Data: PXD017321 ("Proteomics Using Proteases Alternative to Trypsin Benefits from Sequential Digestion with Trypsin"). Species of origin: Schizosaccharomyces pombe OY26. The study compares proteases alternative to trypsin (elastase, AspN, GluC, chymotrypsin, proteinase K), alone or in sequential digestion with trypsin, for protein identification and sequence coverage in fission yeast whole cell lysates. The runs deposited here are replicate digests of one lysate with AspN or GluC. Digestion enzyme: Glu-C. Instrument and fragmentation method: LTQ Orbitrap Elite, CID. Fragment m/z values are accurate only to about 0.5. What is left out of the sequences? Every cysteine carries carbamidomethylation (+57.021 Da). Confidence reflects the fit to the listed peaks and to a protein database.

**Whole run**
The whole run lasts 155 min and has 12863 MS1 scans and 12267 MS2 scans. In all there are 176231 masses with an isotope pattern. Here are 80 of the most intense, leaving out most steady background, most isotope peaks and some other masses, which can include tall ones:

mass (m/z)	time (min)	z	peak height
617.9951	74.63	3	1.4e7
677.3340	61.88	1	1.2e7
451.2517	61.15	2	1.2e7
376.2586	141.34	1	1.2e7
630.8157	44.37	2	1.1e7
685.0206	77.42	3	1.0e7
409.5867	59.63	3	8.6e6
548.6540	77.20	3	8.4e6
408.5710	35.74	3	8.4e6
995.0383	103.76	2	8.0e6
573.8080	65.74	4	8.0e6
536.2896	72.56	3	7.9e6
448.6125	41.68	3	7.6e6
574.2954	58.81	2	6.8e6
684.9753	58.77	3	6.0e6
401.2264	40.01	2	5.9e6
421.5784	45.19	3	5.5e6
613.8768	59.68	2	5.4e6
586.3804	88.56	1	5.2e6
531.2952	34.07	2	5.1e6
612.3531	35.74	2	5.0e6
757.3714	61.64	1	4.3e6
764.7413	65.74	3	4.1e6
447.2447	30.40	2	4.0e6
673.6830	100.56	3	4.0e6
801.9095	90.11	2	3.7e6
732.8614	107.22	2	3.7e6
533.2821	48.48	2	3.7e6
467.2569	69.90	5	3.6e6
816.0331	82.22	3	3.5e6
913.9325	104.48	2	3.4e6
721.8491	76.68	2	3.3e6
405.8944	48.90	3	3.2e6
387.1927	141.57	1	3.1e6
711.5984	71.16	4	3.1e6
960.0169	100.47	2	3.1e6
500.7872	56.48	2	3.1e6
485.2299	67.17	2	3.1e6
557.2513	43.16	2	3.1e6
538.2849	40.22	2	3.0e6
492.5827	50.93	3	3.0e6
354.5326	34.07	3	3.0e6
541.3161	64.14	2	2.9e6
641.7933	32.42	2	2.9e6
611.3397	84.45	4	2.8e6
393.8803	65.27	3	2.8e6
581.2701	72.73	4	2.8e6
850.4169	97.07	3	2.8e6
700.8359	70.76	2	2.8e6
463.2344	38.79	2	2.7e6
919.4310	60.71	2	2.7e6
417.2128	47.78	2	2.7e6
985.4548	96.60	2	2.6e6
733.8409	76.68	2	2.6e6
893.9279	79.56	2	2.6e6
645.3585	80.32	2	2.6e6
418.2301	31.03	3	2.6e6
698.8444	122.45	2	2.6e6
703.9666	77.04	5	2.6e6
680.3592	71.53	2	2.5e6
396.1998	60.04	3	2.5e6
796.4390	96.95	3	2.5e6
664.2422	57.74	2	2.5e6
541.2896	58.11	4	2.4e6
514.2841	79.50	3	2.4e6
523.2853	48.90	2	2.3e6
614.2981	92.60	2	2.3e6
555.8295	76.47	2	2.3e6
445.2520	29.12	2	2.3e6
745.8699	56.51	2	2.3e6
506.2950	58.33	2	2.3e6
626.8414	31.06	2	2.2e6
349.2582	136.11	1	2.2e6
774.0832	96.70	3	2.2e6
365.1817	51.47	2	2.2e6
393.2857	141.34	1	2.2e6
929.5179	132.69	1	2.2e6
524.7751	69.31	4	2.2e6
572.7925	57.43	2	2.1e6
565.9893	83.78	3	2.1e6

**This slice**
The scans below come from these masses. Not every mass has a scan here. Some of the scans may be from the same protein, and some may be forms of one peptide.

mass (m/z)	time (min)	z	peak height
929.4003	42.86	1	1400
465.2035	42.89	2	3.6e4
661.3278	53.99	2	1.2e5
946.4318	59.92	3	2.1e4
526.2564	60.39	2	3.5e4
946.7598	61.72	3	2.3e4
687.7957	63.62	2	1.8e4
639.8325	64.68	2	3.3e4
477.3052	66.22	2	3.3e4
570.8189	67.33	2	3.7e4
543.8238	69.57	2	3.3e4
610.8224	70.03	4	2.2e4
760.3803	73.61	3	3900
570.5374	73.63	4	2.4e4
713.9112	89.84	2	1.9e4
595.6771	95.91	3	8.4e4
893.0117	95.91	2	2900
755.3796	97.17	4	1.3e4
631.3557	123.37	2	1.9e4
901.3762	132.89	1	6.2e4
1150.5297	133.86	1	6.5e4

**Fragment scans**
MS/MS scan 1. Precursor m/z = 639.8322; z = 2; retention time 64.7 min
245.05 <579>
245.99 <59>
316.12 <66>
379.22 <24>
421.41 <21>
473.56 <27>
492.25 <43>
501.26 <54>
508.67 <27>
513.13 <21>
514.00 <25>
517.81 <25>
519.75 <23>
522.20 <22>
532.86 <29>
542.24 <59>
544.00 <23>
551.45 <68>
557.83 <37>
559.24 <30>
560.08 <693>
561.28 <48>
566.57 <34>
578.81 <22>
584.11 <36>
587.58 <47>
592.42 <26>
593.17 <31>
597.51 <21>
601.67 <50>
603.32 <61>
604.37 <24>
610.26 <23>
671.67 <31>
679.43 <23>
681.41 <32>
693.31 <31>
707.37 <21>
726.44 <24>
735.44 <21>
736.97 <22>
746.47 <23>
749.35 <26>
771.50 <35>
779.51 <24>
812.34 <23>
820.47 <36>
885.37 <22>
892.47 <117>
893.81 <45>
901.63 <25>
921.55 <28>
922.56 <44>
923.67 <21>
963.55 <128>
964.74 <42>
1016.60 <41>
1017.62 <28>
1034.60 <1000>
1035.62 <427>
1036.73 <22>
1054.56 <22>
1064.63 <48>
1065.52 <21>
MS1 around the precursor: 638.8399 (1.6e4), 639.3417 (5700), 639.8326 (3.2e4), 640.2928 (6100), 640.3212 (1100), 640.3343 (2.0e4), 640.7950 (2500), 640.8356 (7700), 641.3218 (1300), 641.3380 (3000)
Matched peaks: 245.05 is y2; 316.12 is y3; 901.63 is y9; 1064.63 is y10; 779.51 is b7; 892.47 is b8; 963.55 is b9; 1034.60 is b10; 603.32 is b5-H2O; 1016.60 is b10-H2O; 964.74 is b9 M+1; 1035.62 is b10 M+1; 1065.52 is y10 M+1
What it could be:
1) ITYKDGTIAAPE	99%
Protein: Putative oxidoreductase C1F5.03c (SPAC1F5.03c, Q10058)

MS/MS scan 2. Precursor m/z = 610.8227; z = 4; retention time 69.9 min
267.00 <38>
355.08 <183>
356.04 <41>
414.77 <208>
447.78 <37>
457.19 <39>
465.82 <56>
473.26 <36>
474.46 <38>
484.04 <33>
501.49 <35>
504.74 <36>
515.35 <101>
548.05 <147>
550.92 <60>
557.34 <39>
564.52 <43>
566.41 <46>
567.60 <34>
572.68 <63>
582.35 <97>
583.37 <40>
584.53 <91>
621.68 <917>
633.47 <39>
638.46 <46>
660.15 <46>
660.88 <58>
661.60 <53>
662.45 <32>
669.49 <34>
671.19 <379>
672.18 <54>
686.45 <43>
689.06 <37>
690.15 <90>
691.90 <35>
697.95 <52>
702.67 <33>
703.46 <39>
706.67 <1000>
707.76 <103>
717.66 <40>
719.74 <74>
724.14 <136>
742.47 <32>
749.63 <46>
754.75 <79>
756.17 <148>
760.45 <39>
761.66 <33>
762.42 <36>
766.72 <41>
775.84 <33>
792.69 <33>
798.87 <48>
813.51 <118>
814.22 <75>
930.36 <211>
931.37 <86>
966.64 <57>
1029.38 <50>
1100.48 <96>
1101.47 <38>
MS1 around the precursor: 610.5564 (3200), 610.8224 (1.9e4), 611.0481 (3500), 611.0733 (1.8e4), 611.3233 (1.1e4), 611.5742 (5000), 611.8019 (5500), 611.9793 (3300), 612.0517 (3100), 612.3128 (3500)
Matched peaks: 621.68 is y11^2; 414.77 is y11^3; 671.19 is y12^2; 706.67 is y13^2; 457.19 is b5; 686.45 is b7; 930.36 is b9; 1029.38 is b10; 515.35 is b10^2; 1100.48 is b11; 756.17 is y14^2 or b15^2; 813.51 is y15^2 or y7-H2O; 931.37 is b9 M+1; 1101.47 is b11 M+1
What it could be:
1) VGQGDNDEDVAVPTLVRSKAIKE	99%
Protein: Protein pim1 (pim1, P28745)

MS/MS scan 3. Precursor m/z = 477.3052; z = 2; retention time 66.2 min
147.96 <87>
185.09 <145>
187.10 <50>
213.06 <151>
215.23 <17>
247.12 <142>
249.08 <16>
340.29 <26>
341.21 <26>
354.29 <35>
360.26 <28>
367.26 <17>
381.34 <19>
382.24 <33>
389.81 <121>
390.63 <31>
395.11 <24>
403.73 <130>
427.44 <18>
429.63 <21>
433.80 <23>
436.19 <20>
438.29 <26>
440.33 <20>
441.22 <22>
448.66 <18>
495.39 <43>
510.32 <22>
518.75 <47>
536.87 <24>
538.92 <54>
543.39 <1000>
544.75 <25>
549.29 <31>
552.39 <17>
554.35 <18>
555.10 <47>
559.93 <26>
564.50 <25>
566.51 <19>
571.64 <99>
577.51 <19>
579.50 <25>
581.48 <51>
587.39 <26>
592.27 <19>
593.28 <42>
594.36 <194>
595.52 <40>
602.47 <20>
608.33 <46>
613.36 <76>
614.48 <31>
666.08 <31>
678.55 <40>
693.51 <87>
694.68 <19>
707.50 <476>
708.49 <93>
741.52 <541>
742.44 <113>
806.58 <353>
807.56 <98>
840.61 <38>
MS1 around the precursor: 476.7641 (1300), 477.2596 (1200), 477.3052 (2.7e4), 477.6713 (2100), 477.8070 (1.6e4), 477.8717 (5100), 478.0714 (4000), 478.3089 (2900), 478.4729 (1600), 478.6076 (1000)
Matched peaks: 147.96 is y1; 247.12 is y2; 360.26 is y3; 613.36 is y6; 741.52 is y7; 840.61 is y8; 213.06 is b2; 341.21 is b3; 495.39 is b5; 594.36 is b6; 707.50 is b7; 806.58 is b8; 403.73 is b8^2; 441.22 is y4-H2O; 185.09 is a2; 595.52 is b6 M+1; 614.48 is y6 M+1; 708.49 is b7 M+1; 742.44 is y7 M+1; 807.56 is b8 M+1
What it could be:
1) IVKGPVLVE	99%
Protein: Inosine triphosphate pyrophosphatase (SPCC830.10, Q9UU89)

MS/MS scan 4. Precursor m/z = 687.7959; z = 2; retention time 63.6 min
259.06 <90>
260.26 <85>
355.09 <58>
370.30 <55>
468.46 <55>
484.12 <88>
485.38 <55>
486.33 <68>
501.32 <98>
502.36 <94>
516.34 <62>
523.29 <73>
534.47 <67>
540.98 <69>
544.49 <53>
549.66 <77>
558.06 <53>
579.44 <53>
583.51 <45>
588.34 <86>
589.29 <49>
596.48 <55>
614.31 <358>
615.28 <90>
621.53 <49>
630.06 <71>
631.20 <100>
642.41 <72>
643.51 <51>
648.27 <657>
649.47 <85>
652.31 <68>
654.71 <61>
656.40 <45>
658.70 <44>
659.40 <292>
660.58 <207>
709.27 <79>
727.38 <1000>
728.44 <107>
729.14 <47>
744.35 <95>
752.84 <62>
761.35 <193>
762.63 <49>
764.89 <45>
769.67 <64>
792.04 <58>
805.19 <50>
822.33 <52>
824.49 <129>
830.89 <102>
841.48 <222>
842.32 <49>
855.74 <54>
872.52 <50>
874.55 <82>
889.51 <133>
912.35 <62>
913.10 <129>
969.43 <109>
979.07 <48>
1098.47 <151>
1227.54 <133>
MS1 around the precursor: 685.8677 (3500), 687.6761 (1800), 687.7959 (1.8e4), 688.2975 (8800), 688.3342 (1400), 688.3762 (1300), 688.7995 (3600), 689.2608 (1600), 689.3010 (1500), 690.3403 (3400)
Matched peaks: 648.27 is y5; 761.35 is y6; 889.51 is y7; 486.33 is b4; 614.31 is b5; 727.38 is b6; 841.48 is b7; 969.43 is b8; 1227.54 is b10; 259.06 is y2-H2O; 631.20 is y5-NH3; 744.35 is y6-NH3; 709.27 is b6-H2O; 824.49 is b7-NH3; 1098.47 is b9 or y9-NH3; 615.28 is b5 M+1; 649.47 is y5 M+1; 728.44 is b6 M+1; 842.32 is b7 M+1
What it could be:
1) MQPEQLNQEEE	99%
Protein: Putative holocytochrome-c1 synthase (SPAC24C9.02c, O13962)

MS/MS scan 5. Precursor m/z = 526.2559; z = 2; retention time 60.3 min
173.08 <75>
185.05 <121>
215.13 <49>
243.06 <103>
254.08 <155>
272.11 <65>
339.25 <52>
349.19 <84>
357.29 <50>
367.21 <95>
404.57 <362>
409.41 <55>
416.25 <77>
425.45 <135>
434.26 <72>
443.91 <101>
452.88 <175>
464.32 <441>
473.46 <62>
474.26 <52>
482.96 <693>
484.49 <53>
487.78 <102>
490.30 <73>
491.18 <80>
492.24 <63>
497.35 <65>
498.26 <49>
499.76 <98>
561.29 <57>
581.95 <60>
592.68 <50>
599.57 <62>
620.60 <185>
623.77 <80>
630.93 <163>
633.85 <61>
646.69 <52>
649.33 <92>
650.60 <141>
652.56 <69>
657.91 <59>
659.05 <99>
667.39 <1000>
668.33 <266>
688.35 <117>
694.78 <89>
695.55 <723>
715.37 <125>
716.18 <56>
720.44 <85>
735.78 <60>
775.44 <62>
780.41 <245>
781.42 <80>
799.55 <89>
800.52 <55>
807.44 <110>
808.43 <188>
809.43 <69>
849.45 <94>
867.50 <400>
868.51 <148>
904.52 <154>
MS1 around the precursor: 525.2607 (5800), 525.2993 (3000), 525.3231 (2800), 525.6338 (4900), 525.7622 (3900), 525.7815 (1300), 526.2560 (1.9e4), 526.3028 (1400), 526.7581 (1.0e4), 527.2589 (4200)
Matched peaks: 667.39 is y5; 780.41 is y6; 867.50 is y7; 434.26 is y7^2; 482.96 is y8^2; 185.05 is b2; 272.11 is b3; 688.35 is b6; 775.44 is b7; 904.52 is b8; 452.88 is b8^2; 649.33 is y5-H2O; 849.45 is y7-H2O; 254.08 is b3-H2O; 367.21 is b4-H2O; 357.29 is a4; 668.33 is y5 M+1; 781.42 is y6 M+1; 868.51 is y7 M+1
What it could be:
1) SPSLFRSEE	99%
Protein: V-type proton ATPase subunit a (vph1, O13742)

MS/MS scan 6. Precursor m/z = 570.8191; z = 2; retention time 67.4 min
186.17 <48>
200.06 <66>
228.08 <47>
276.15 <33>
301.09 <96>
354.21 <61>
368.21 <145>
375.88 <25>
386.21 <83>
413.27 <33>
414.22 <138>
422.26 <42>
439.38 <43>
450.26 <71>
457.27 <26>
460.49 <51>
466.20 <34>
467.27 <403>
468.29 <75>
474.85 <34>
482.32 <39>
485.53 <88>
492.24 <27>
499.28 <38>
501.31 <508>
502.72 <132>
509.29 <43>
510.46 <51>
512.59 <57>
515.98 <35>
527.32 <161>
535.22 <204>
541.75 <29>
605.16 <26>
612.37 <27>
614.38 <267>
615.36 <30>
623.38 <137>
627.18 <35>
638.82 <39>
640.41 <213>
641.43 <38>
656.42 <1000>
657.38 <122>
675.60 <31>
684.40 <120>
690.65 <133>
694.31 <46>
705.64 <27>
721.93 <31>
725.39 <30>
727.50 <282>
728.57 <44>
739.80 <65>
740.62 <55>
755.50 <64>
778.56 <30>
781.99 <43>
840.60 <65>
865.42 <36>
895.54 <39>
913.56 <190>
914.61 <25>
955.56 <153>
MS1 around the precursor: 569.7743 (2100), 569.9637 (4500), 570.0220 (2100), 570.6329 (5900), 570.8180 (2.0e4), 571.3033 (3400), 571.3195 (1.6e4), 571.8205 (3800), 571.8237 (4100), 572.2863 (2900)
Matched peaks: 276.15 is y2; 501.31 is y4; 614.38 is y5; 727.50 is y6; 840.60 is y7; 955.56 is y8; 186.17 is b2; 301.09 is b3; 414.22 is b4; 527.32 is b5; 640.41 is b6; 865.42 is b8; 509.29 is b5-H2O; 623.38 is b6-NH3; 499.28 is a5; 612.37 is a6; 386.21 is a4 or y3-H2O; 615.36 is y5 M+1; 641.43 is b6 M+1; 728.57 is y6 M+1
What it could be:
1) NADIILPQKE	95%
Protein: tRNA-specific adenosine deaminase subunit tad2 (tad2, O94642)

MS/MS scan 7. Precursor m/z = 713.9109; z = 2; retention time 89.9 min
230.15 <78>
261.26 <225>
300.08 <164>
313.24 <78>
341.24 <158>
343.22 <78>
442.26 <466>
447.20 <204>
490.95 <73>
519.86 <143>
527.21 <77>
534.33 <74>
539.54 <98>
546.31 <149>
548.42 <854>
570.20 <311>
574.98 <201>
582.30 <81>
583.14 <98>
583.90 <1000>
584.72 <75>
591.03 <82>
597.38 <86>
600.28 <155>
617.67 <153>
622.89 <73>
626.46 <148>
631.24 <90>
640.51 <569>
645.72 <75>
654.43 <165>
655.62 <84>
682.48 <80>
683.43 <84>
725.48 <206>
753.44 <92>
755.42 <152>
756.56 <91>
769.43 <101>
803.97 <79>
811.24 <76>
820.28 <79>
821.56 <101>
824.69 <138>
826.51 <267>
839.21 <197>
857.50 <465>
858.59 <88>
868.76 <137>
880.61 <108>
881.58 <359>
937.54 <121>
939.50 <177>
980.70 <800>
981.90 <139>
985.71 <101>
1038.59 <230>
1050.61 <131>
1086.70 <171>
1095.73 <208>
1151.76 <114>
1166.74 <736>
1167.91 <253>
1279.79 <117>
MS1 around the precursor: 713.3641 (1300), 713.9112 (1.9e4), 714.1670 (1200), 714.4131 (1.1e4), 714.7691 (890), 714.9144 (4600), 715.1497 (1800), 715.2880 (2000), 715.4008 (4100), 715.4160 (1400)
Matched peaks: 261.26 is y2; 447.20 is y4; 546.31 is y5; 857.50 is y8; 985.71 is y9; 1086.70 is y10; 341.24 is b4; 442.26 is b5; 570.20 is b6; 881.58 is b9; 980.70 is b10; 490.95 is b10^2; 1095.73 is b11; 548.42 is b11^2; 1166.74 is b12; 583.90 is b12^2; 1279.79 is b13; 640.51 is b13^2; 313.24 is a4; 858.59 is y8 M+1; 1167.91 is b12 M+1
What it could be:
1) GAVITKPTLVDALE	99%
Protein: Protein pim1 (pim1, P28745)

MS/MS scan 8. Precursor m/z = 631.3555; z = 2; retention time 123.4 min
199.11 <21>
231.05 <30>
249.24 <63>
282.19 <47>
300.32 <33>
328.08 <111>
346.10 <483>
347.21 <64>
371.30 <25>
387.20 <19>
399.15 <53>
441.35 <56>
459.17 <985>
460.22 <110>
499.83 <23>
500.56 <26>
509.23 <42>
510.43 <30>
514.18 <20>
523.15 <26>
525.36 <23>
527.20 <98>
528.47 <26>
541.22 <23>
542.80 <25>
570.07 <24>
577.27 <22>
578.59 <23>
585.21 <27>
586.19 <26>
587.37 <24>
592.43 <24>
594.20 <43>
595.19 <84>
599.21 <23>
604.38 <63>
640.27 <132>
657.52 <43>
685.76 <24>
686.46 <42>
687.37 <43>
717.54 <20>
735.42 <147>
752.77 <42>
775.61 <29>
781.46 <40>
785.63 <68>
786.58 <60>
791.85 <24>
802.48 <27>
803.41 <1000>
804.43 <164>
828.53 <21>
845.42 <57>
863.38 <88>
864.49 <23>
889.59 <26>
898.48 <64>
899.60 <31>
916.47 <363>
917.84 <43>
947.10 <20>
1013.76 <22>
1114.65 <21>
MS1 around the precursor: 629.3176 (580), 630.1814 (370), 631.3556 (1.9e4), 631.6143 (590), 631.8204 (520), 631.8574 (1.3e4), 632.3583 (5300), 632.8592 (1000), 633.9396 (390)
Matched peaks: 346.10 is y3; 459.17 is y4; 735.42 is y6; 863.38 is y7; 399.15 is b4; 527.20 is b5; 640.27 is b6; 803.41 is b7; 916.47 is b8; 1114.65 is b10; 231.05 is y2-H2O; 328.08 is y3-H2O; 845.42 is y7-H2O; 282.19 is b3-H2O; 509.23 is b5-H2O; 898.48 is b8-H2O; 371.30 is a4; 460.22 is y4 M+1; 804.43 is b7 M+1; 864.49 is y7 M+1
What it could be:
1) VSLVQLYLPTE	99%
Protein: V-type proton ATPase subunit a (vph1, O13742)

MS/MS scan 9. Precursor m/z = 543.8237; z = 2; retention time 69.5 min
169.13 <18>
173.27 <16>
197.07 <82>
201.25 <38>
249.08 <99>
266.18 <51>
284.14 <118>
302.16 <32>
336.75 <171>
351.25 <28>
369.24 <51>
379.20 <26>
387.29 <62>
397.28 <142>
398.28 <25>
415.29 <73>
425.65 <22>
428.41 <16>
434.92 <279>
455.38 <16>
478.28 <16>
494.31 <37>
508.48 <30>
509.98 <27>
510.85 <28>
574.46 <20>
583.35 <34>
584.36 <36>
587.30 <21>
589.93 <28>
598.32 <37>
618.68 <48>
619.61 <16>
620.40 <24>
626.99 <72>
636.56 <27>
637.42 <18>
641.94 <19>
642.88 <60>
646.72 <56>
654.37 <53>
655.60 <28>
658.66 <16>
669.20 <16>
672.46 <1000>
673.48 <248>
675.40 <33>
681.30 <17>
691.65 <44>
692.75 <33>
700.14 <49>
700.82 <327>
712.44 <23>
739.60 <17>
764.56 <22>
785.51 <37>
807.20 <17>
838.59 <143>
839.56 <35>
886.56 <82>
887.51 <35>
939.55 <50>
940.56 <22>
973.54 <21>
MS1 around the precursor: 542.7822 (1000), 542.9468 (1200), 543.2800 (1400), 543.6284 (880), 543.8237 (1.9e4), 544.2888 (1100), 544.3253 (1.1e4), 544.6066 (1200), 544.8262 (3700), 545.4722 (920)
Matched peaks: 249.08 is y2; 672.46 is y6; 336.75 is y6^2; 785.51 is y7; 886.56 is y8; 973.54 is y9; 201.25 is b2; 302.16 is b3; 415.29 is b4; 838.59 is b8; 939.55 is b9; 654.37 is y6-H2O; 434.92 is y8-H2O^2; 284.14 is b3-H2O; 397.28 is b4-H2O; 494.31 is b5-H2O; 387.29 is a4; 673.48 is y6 M+1; 839.56 is b8 M+1; 887.51 is y8 M+1; 940.56 is b9 M+1
What it could be:
1) ISTIPKVVTE	99%
Protein: Putative holocytochrome-c1 synthase (SPAC24C9.02c, O13962)

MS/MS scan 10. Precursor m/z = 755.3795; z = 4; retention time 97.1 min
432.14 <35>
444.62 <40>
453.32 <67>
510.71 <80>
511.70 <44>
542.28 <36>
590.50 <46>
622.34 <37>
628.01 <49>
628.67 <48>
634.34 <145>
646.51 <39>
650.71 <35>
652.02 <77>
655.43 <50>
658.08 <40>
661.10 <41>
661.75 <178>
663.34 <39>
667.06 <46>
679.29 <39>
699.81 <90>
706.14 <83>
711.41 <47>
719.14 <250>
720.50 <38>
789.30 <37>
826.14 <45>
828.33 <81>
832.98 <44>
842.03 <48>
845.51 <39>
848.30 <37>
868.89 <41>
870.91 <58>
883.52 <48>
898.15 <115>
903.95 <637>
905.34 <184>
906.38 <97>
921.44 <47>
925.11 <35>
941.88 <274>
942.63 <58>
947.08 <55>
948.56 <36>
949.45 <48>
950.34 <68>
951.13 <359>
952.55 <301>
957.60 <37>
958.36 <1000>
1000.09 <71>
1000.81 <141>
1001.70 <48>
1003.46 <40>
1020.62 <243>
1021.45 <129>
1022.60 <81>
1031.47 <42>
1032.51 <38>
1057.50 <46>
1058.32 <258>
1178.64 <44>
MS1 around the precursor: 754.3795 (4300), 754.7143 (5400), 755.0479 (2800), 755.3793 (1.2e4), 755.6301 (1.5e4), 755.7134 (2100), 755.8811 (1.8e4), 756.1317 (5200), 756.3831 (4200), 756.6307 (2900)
Matched peaks: 905.34 is y7; 1020.62 is y8; 432.14 is b4; 845.51 is b8; 1031.47 is b10; 1178.64 is b11; 634.34 is b18^3; 1000.09 is b19^2; 1057.50 is b20^2; 903.95 is b25^3; 828.33 is b8-NH3; 941.88 is b18-H2O^2 or b18-NH3^2; 906.38 is y7 M+1; 1021.45 is y8 M+1
What it could be:
1) FANVLTKADAFFSKSGNTVDPLRNNYE	90%
Protein: V-type proton ATPase subunit a (vph1, O13742)

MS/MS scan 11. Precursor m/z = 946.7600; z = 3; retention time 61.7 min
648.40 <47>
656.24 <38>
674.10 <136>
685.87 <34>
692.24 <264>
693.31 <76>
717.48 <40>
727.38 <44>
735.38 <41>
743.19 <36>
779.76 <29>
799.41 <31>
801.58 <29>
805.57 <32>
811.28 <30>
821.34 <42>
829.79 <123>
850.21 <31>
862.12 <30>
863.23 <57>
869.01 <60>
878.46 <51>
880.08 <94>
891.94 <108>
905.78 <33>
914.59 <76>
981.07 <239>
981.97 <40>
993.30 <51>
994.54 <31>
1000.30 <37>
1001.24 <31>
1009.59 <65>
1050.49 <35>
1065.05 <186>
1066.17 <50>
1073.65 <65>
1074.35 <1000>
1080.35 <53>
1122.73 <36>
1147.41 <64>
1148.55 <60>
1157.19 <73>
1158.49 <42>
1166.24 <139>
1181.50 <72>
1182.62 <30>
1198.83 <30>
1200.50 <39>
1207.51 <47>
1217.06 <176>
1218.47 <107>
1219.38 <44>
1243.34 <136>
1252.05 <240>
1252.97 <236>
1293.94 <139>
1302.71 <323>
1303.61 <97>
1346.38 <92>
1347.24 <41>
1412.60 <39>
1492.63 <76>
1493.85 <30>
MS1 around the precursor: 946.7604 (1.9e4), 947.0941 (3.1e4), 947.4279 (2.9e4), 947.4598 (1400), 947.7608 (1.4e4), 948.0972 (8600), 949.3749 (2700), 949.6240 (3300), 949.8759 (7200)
Matched peaks: 692.24 is y7; 821.34 is y8; 993.30 is y10; 1080.35 is y11; 1181.50 is y12; 1492.63 is y15; 735.38 is b7; 1147.41 is b11; 1218.47 is b12; 829.79 is b16^2; 880.08 is b17^2; 981.07 is b19^2; 1009.59 is b20^2; 1074.35 is b21^2; 1166.24 is b23^2; 1252.05 is b25^2; 1302.71 is b26^2; 1200.50 is b12-H2O; 1065.05 is b21-H2O^2; 674.10 is b13^2 or y7-H2O; 1293.94 is b26-H2O^2 or b26-NH3^2; 1346.38 is b27^2 or b13; 693.31 is y7 M+1; 1182.62 is y12 M+1; 1219.38 is b12 M+1
What it could be:
1) TSKTDDSPVTDAKPDVTSN[+0.9840]GEPSTATSE	98%
Protein: Protein pim1 (pim1, P28745)

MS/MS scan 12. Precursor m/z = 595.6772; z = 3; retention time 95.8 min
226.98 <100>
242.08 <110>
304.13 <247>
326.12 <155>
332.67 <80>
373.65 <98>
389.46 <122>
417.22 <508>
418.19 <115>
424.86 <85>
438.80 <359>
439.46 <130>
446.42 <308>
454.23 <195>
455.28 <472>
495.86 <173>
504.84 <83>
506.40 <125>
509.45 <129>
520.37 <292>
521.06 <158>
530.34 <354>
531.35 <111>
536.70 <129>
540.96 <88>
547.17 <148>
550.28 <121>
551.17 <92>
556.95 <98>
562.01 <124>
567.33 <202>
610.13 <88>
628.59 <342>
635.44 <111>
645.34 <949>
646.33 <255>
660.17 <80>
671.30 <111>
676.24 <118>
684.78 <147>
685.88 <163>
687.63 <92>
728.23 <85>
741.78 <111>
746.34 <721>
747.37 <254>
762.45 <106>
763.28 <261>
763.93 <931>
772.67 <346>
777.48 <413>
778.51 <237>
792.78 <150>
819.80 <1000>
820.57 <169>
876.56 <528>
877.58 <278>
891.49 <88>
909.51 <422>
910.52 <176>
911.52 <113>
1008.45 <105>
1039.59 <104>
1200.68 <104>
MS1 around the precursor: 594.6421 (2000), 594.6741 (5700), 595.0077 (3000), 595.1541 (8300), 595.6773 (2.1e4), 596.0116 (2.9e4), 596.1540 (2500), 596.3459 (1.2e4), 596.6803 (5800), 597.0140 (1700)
Matched peaks: 304.13 is y2; 417.22 is y3; 530.34 is y4; 645.34 is y5; 746.34 is y6; 373.65 is y6^2; 909.51 is y7; 455.28 is y7^2; 1008.45 is y8; 504.84 is y8^2; 610.13 is y10^2; 772.67 is y13^2; 242.08 is b2; 567.33 is b5; 332.67 is b6^2; 777.48 is b7; 389.46 is b7^2; 876.56 is b8; 438.80 is b8^2; 1039.59 is b9; 520.37 is b9^2; 628.59 is b11^2; 684.78 is b12^2; 819.80 is b14^2; 891.49 is y7-H2O; 495.86 is y8-H2O^2; 1200.68 is y10-H2O; 550.28 is b5-NH3; 418.19 is y3 M+1; 531.35 is y4 M+1; 747.37 is y6 M+1; 778.51 is b7 M+1; 877.58 is b8 M+1; 910.52 is y7 M+1
What it could be:
1) LKPEVPIVYTDLIRE	99%
Protein: Probable phosphatase C1687.21 (SPAC1687.21, O94461)

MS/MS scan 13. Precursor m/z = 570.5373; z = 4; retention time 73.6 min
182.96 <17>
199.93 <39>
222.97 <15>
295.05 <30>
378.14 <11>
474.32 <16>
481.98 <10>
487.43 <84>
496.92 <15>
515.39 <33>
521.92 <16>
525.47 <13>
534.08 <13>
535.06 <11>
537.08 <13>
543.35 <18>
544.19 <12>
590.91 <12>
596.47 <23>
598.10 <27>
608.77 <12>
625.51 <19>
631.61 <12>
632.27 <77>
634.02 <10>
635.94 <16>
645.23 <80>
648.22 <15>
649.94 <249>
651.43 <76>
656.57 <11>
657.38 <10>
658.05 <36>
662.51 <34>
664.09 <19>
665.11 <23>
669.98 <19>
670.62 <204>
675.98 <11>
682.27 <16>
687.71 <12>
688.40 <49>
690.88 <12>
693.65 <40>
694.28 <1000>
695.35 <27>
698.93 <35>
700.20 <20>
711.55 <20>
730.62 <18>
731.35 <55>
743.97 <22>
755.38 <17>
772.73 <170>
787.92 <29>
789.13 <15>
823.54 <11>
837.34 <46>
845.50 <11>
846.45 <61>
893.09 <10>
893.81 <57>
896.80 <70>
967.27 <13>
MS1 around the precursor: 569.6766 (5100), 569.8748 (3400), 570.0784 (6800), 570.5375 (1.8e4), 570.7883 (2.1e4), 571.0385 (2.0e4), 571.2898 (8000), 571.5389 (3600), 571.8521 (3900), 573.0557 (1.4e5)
Matched peaks: 295.05 is y2; 658.05 is y5; 743.97 is y13^2; 772.73 is y14^2; 515.39 is y14^3; 598.10 is y16^3; 651.43 is y17^3; 694.28 is y19^3; 199.93 is b2; 698.93 is b14^2; 670.62 is b13^2 or y18^3
What it could be:
1) AQAGCTFGYTKGPGKPIHLFE	99%
Protein: Inosine triphosphate pyrophosphatase (SPCC830.10, Q9UU89)

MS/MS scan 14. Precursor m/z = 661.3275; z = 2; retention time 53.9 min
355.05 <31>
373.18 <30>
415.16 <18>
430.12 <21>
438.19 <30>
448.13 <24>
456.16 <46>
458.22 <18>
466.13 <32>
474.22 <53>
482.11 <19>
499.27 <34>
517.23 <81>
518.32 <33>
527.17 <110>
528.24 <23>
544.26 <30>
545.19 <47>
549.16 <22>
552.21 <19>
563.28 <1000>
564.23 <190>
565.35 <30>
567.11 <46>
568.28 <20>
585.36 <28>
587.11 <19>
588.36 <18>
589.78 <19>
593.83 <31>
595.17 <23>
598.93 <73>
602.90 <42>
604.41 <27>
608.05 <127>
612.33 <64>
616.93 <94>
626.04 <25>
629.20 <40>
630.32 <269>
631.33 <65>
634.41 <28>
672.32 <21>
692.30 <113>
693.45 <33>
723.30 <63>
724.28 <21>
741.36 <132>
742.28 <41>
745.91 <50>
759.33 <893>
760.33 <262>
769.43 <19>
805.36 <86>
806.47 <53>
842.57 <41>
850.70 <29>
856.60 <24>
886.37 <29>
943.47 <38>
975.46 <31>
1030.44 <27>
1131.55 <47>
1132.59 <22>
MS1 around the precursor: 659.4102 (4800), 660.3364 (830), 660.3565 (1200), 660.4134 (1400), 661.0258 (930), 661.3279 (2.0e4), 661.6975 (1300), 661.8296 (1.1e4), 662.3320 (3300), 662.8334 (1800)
Matched peaks: 466.13 is y5; 563.28 is y6; 692.30 is y7; 805.36 is y8; 517.23 is b5; 630.32 is b6; 759.33 is b7; 943.47 is b9; 1030.44 is b10; 1131.55 is b11; 616.93 is b12^2; 448.13 is y5-H2O; 545.19 is y6-H2O; 886.37 is y9-H2O; 499.27 is b5-H2O; 612.33 is b6-H2O; 741.36 is b7-H2O; 518.32 is b5 M+1; 564.23 is y6 M+1; 631.33 is b6 M+1; 693.45 is y7 M+1; 760.33 is b7 M+1; 806.47 is y8 M+1; 1132.59 is b11 M+1
What it could be:
1) SKDSVLEPSSTTA	99%
Protein: Protein pim1 (pim1, P28745)

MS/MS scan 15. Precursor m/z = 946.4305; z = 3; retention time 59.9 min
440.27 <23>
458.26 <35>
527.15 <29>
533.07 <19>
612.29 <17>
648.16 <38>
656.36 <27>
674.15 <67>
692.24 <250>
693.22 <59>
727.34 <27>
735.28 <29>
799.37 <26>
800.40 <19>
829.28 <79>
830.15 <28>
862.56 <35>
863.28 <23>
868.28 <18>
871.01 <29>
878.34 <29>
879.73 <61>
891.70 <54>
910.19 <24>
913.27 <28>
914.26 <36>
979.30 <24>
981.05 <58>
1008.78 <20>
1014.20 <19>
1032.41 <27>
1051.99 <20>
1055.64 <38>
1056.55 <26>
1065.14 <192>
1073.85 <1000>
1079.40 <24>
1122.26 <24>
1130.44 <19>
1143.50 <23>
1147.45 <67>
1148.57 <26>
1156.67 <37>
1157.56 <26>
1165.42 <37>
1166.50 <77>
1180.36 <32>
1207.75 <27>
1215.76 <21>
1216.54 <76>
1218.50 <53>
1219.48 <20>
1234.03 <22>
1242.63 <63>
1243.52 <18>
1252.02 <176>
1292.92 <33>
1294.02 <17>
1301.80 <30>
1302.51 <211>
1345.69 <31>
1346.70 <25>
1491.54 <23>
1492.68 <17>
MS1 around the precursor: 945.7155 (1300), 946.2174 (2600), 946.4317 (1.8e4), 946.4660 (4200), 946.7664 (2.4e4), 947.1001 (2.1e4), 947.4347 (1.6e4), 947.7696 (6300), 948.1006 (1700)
Relative to scan 11, this peptide measures about 0.99 Da lighter. Recurring here: scan 11's b7, b11, b12, b21^2, b26^2 and y7.
Matched peaks: 692.24 is y7; 878.34 is y9; 1079.40 is y11; 1180.36 is y12; 1491.54 is y15; 1051.99 is y21^2; 648.16 is b6; 735.28 is b7; 1032.41 is b10; 1147.45 is b11; 1218.50 is b12; 1073.85 is b21^2; 1165.42 is b23^2; 1302.51 is b26^2; 1345.69 is b27^2; 1065.14 is b21-NH3^2; 1252.02 is b25^2 or y25-H2O^2; 693.22 is y7 M+1; 1148.57 is b11 M+1; 1219.48 is b12 M+1; 1492.68 is y15 M+1
What it could be:
1) TSKTDDSPVTDAKPDVTSNGEPSTATSE	99%
Protein: Protein pim1 (pim1, P28745)

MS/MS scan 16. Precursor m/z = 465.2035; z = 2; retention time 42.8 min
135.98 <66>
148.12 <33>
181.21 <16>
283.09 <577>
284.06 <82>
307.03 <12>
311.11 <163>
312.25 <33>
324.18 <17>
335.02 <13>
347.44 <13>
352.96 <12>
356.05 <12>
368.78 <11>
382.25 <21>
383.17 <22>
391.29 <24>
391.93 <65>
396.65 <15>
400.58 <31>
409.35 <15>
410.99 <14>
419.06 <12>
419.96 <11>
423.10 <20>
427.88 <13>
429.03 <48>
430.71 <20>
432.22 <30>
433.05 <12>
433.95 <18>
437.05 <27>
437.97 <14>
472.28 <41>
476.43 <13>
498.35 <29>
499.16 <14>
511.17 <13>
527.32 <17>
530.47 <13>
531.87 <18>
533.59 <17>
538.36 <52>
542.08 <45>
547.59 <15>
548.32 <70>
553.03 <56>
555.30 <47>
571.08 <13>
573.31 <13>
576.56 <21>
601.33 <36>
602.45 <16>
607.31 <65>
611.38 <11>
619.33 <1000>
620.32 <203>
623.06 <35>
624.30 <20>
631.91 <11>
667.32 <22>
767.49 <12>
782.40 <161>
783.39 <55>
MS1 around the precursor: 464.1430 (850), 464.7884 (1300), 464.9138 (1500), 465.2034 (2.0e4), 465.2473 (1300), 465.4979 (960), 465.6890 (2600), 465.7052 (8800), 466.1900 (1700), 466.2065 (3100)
Matched peaks: 148.12 is y1; 548.32 is y4; 619.33 is y5; 311.11 is b2; 382.25 is b3; 538.36 is b4; 667.32 is b5; 601.33 is y5-H2O; 283.09 is a2; 782.40 is y6 or b6; 135.98 is Y immonium; 602.45 is y5-H2O M+1; 620.32 is y5 M+1
What it could be:
1) FYAREDE	95%
Protein: Putative oxidoreductase C1F5.03c (SPAC1F5.03c, Q10058)

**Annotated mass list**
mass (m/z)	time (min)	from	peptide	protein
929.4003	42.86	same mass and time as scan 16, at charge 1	FYAREDE	SPAC1F5.03c
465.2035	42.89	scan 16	FYAREDE	SPAC1F5.03c
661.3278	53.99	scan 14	SKDSVLEPSSTTA	pim1
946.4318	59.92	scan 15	TSKTDDSPVTDAKPDVTSNGEPSTATSE	pim1
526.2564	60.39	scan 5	SPSLFRSEE	vph1
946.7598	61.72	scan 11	TSKTDDSPVTDAKPDVTSN[+0.9840]GEPSTATSE	pim1
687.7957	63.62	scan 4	MQPEQLNQEEE	SPAC24C9.02c
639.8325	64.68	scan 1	ITYKDGTIAAPE	SPAC1F5.03c
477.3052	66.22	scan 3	IVKGPVLVE	SPCC830.10
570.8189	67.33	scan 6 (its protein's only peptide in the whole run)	NADIILPQKE	tad2 (rests on one peptide)
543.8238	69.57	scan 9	ISTIPKVVTE	SPAC24C9.02c
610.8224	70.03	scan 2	VGQGDNDEDVAVPTLVRSKAIKE	pim1
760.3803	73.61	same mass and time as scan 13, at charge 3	AQAGCTFGYTKGPGKPIHLFE	SPCC830.10
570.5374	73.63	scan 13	AQAGCTFGYTKGPGKPIHLFE	SPCC830.10
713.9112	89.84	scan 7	GAVITKPTLVDALE	pim1
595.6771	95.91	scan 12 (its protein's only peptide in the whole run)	LKPEVPIVYTDLIRE	SPAC1687.21 (rests on one peptide)
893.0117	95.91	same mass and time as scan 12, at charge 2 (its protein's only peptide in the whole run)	LKPEVPIVYTDLIRE	SPAC1687.21 (rests on one peptide)
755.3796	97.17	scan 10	FANVLTKADAFFSKSGNTVDPLRNNYE	vph1
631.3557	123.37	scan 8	VSLVQLYLPTE	vph1
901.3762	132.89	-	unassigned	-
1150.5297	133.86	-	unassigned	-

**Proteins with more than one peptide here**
- Scans 1 and 16: 2 peptides of Putative oxidoreductase C1F5.03c (SPAC1F5.03c, Q10058). These scans cover residues 248-266 of its 382 residues.
- Scans 2, 7, 11, 14 and 15: 4 peptides of Protein pim1 (pim1, P28745). These scans cover residues 321-334, 432-454 and 499-539 of its 539 residues.
- Scans 3 and 13: 2 peptides of Inosine triphosphate pyrophosphatase (SPCC830.10, Q9UU89). These scans cover residues 58-66 and 107-127 of its 188 residues.
- Scans 4 and 9: 2 peptides of Putative holocytochrome-c1 synthase (SPAC24C9.02c, O13962). These scans cover residues 1-11 and 51-60 of its 216 residues.
- Scans 5, 8 and 10: 3 peptides of V-type proton ATPase subunit a (vph1, O13742). These scans cover residues 2-21 and 132-158 of its 831 residues.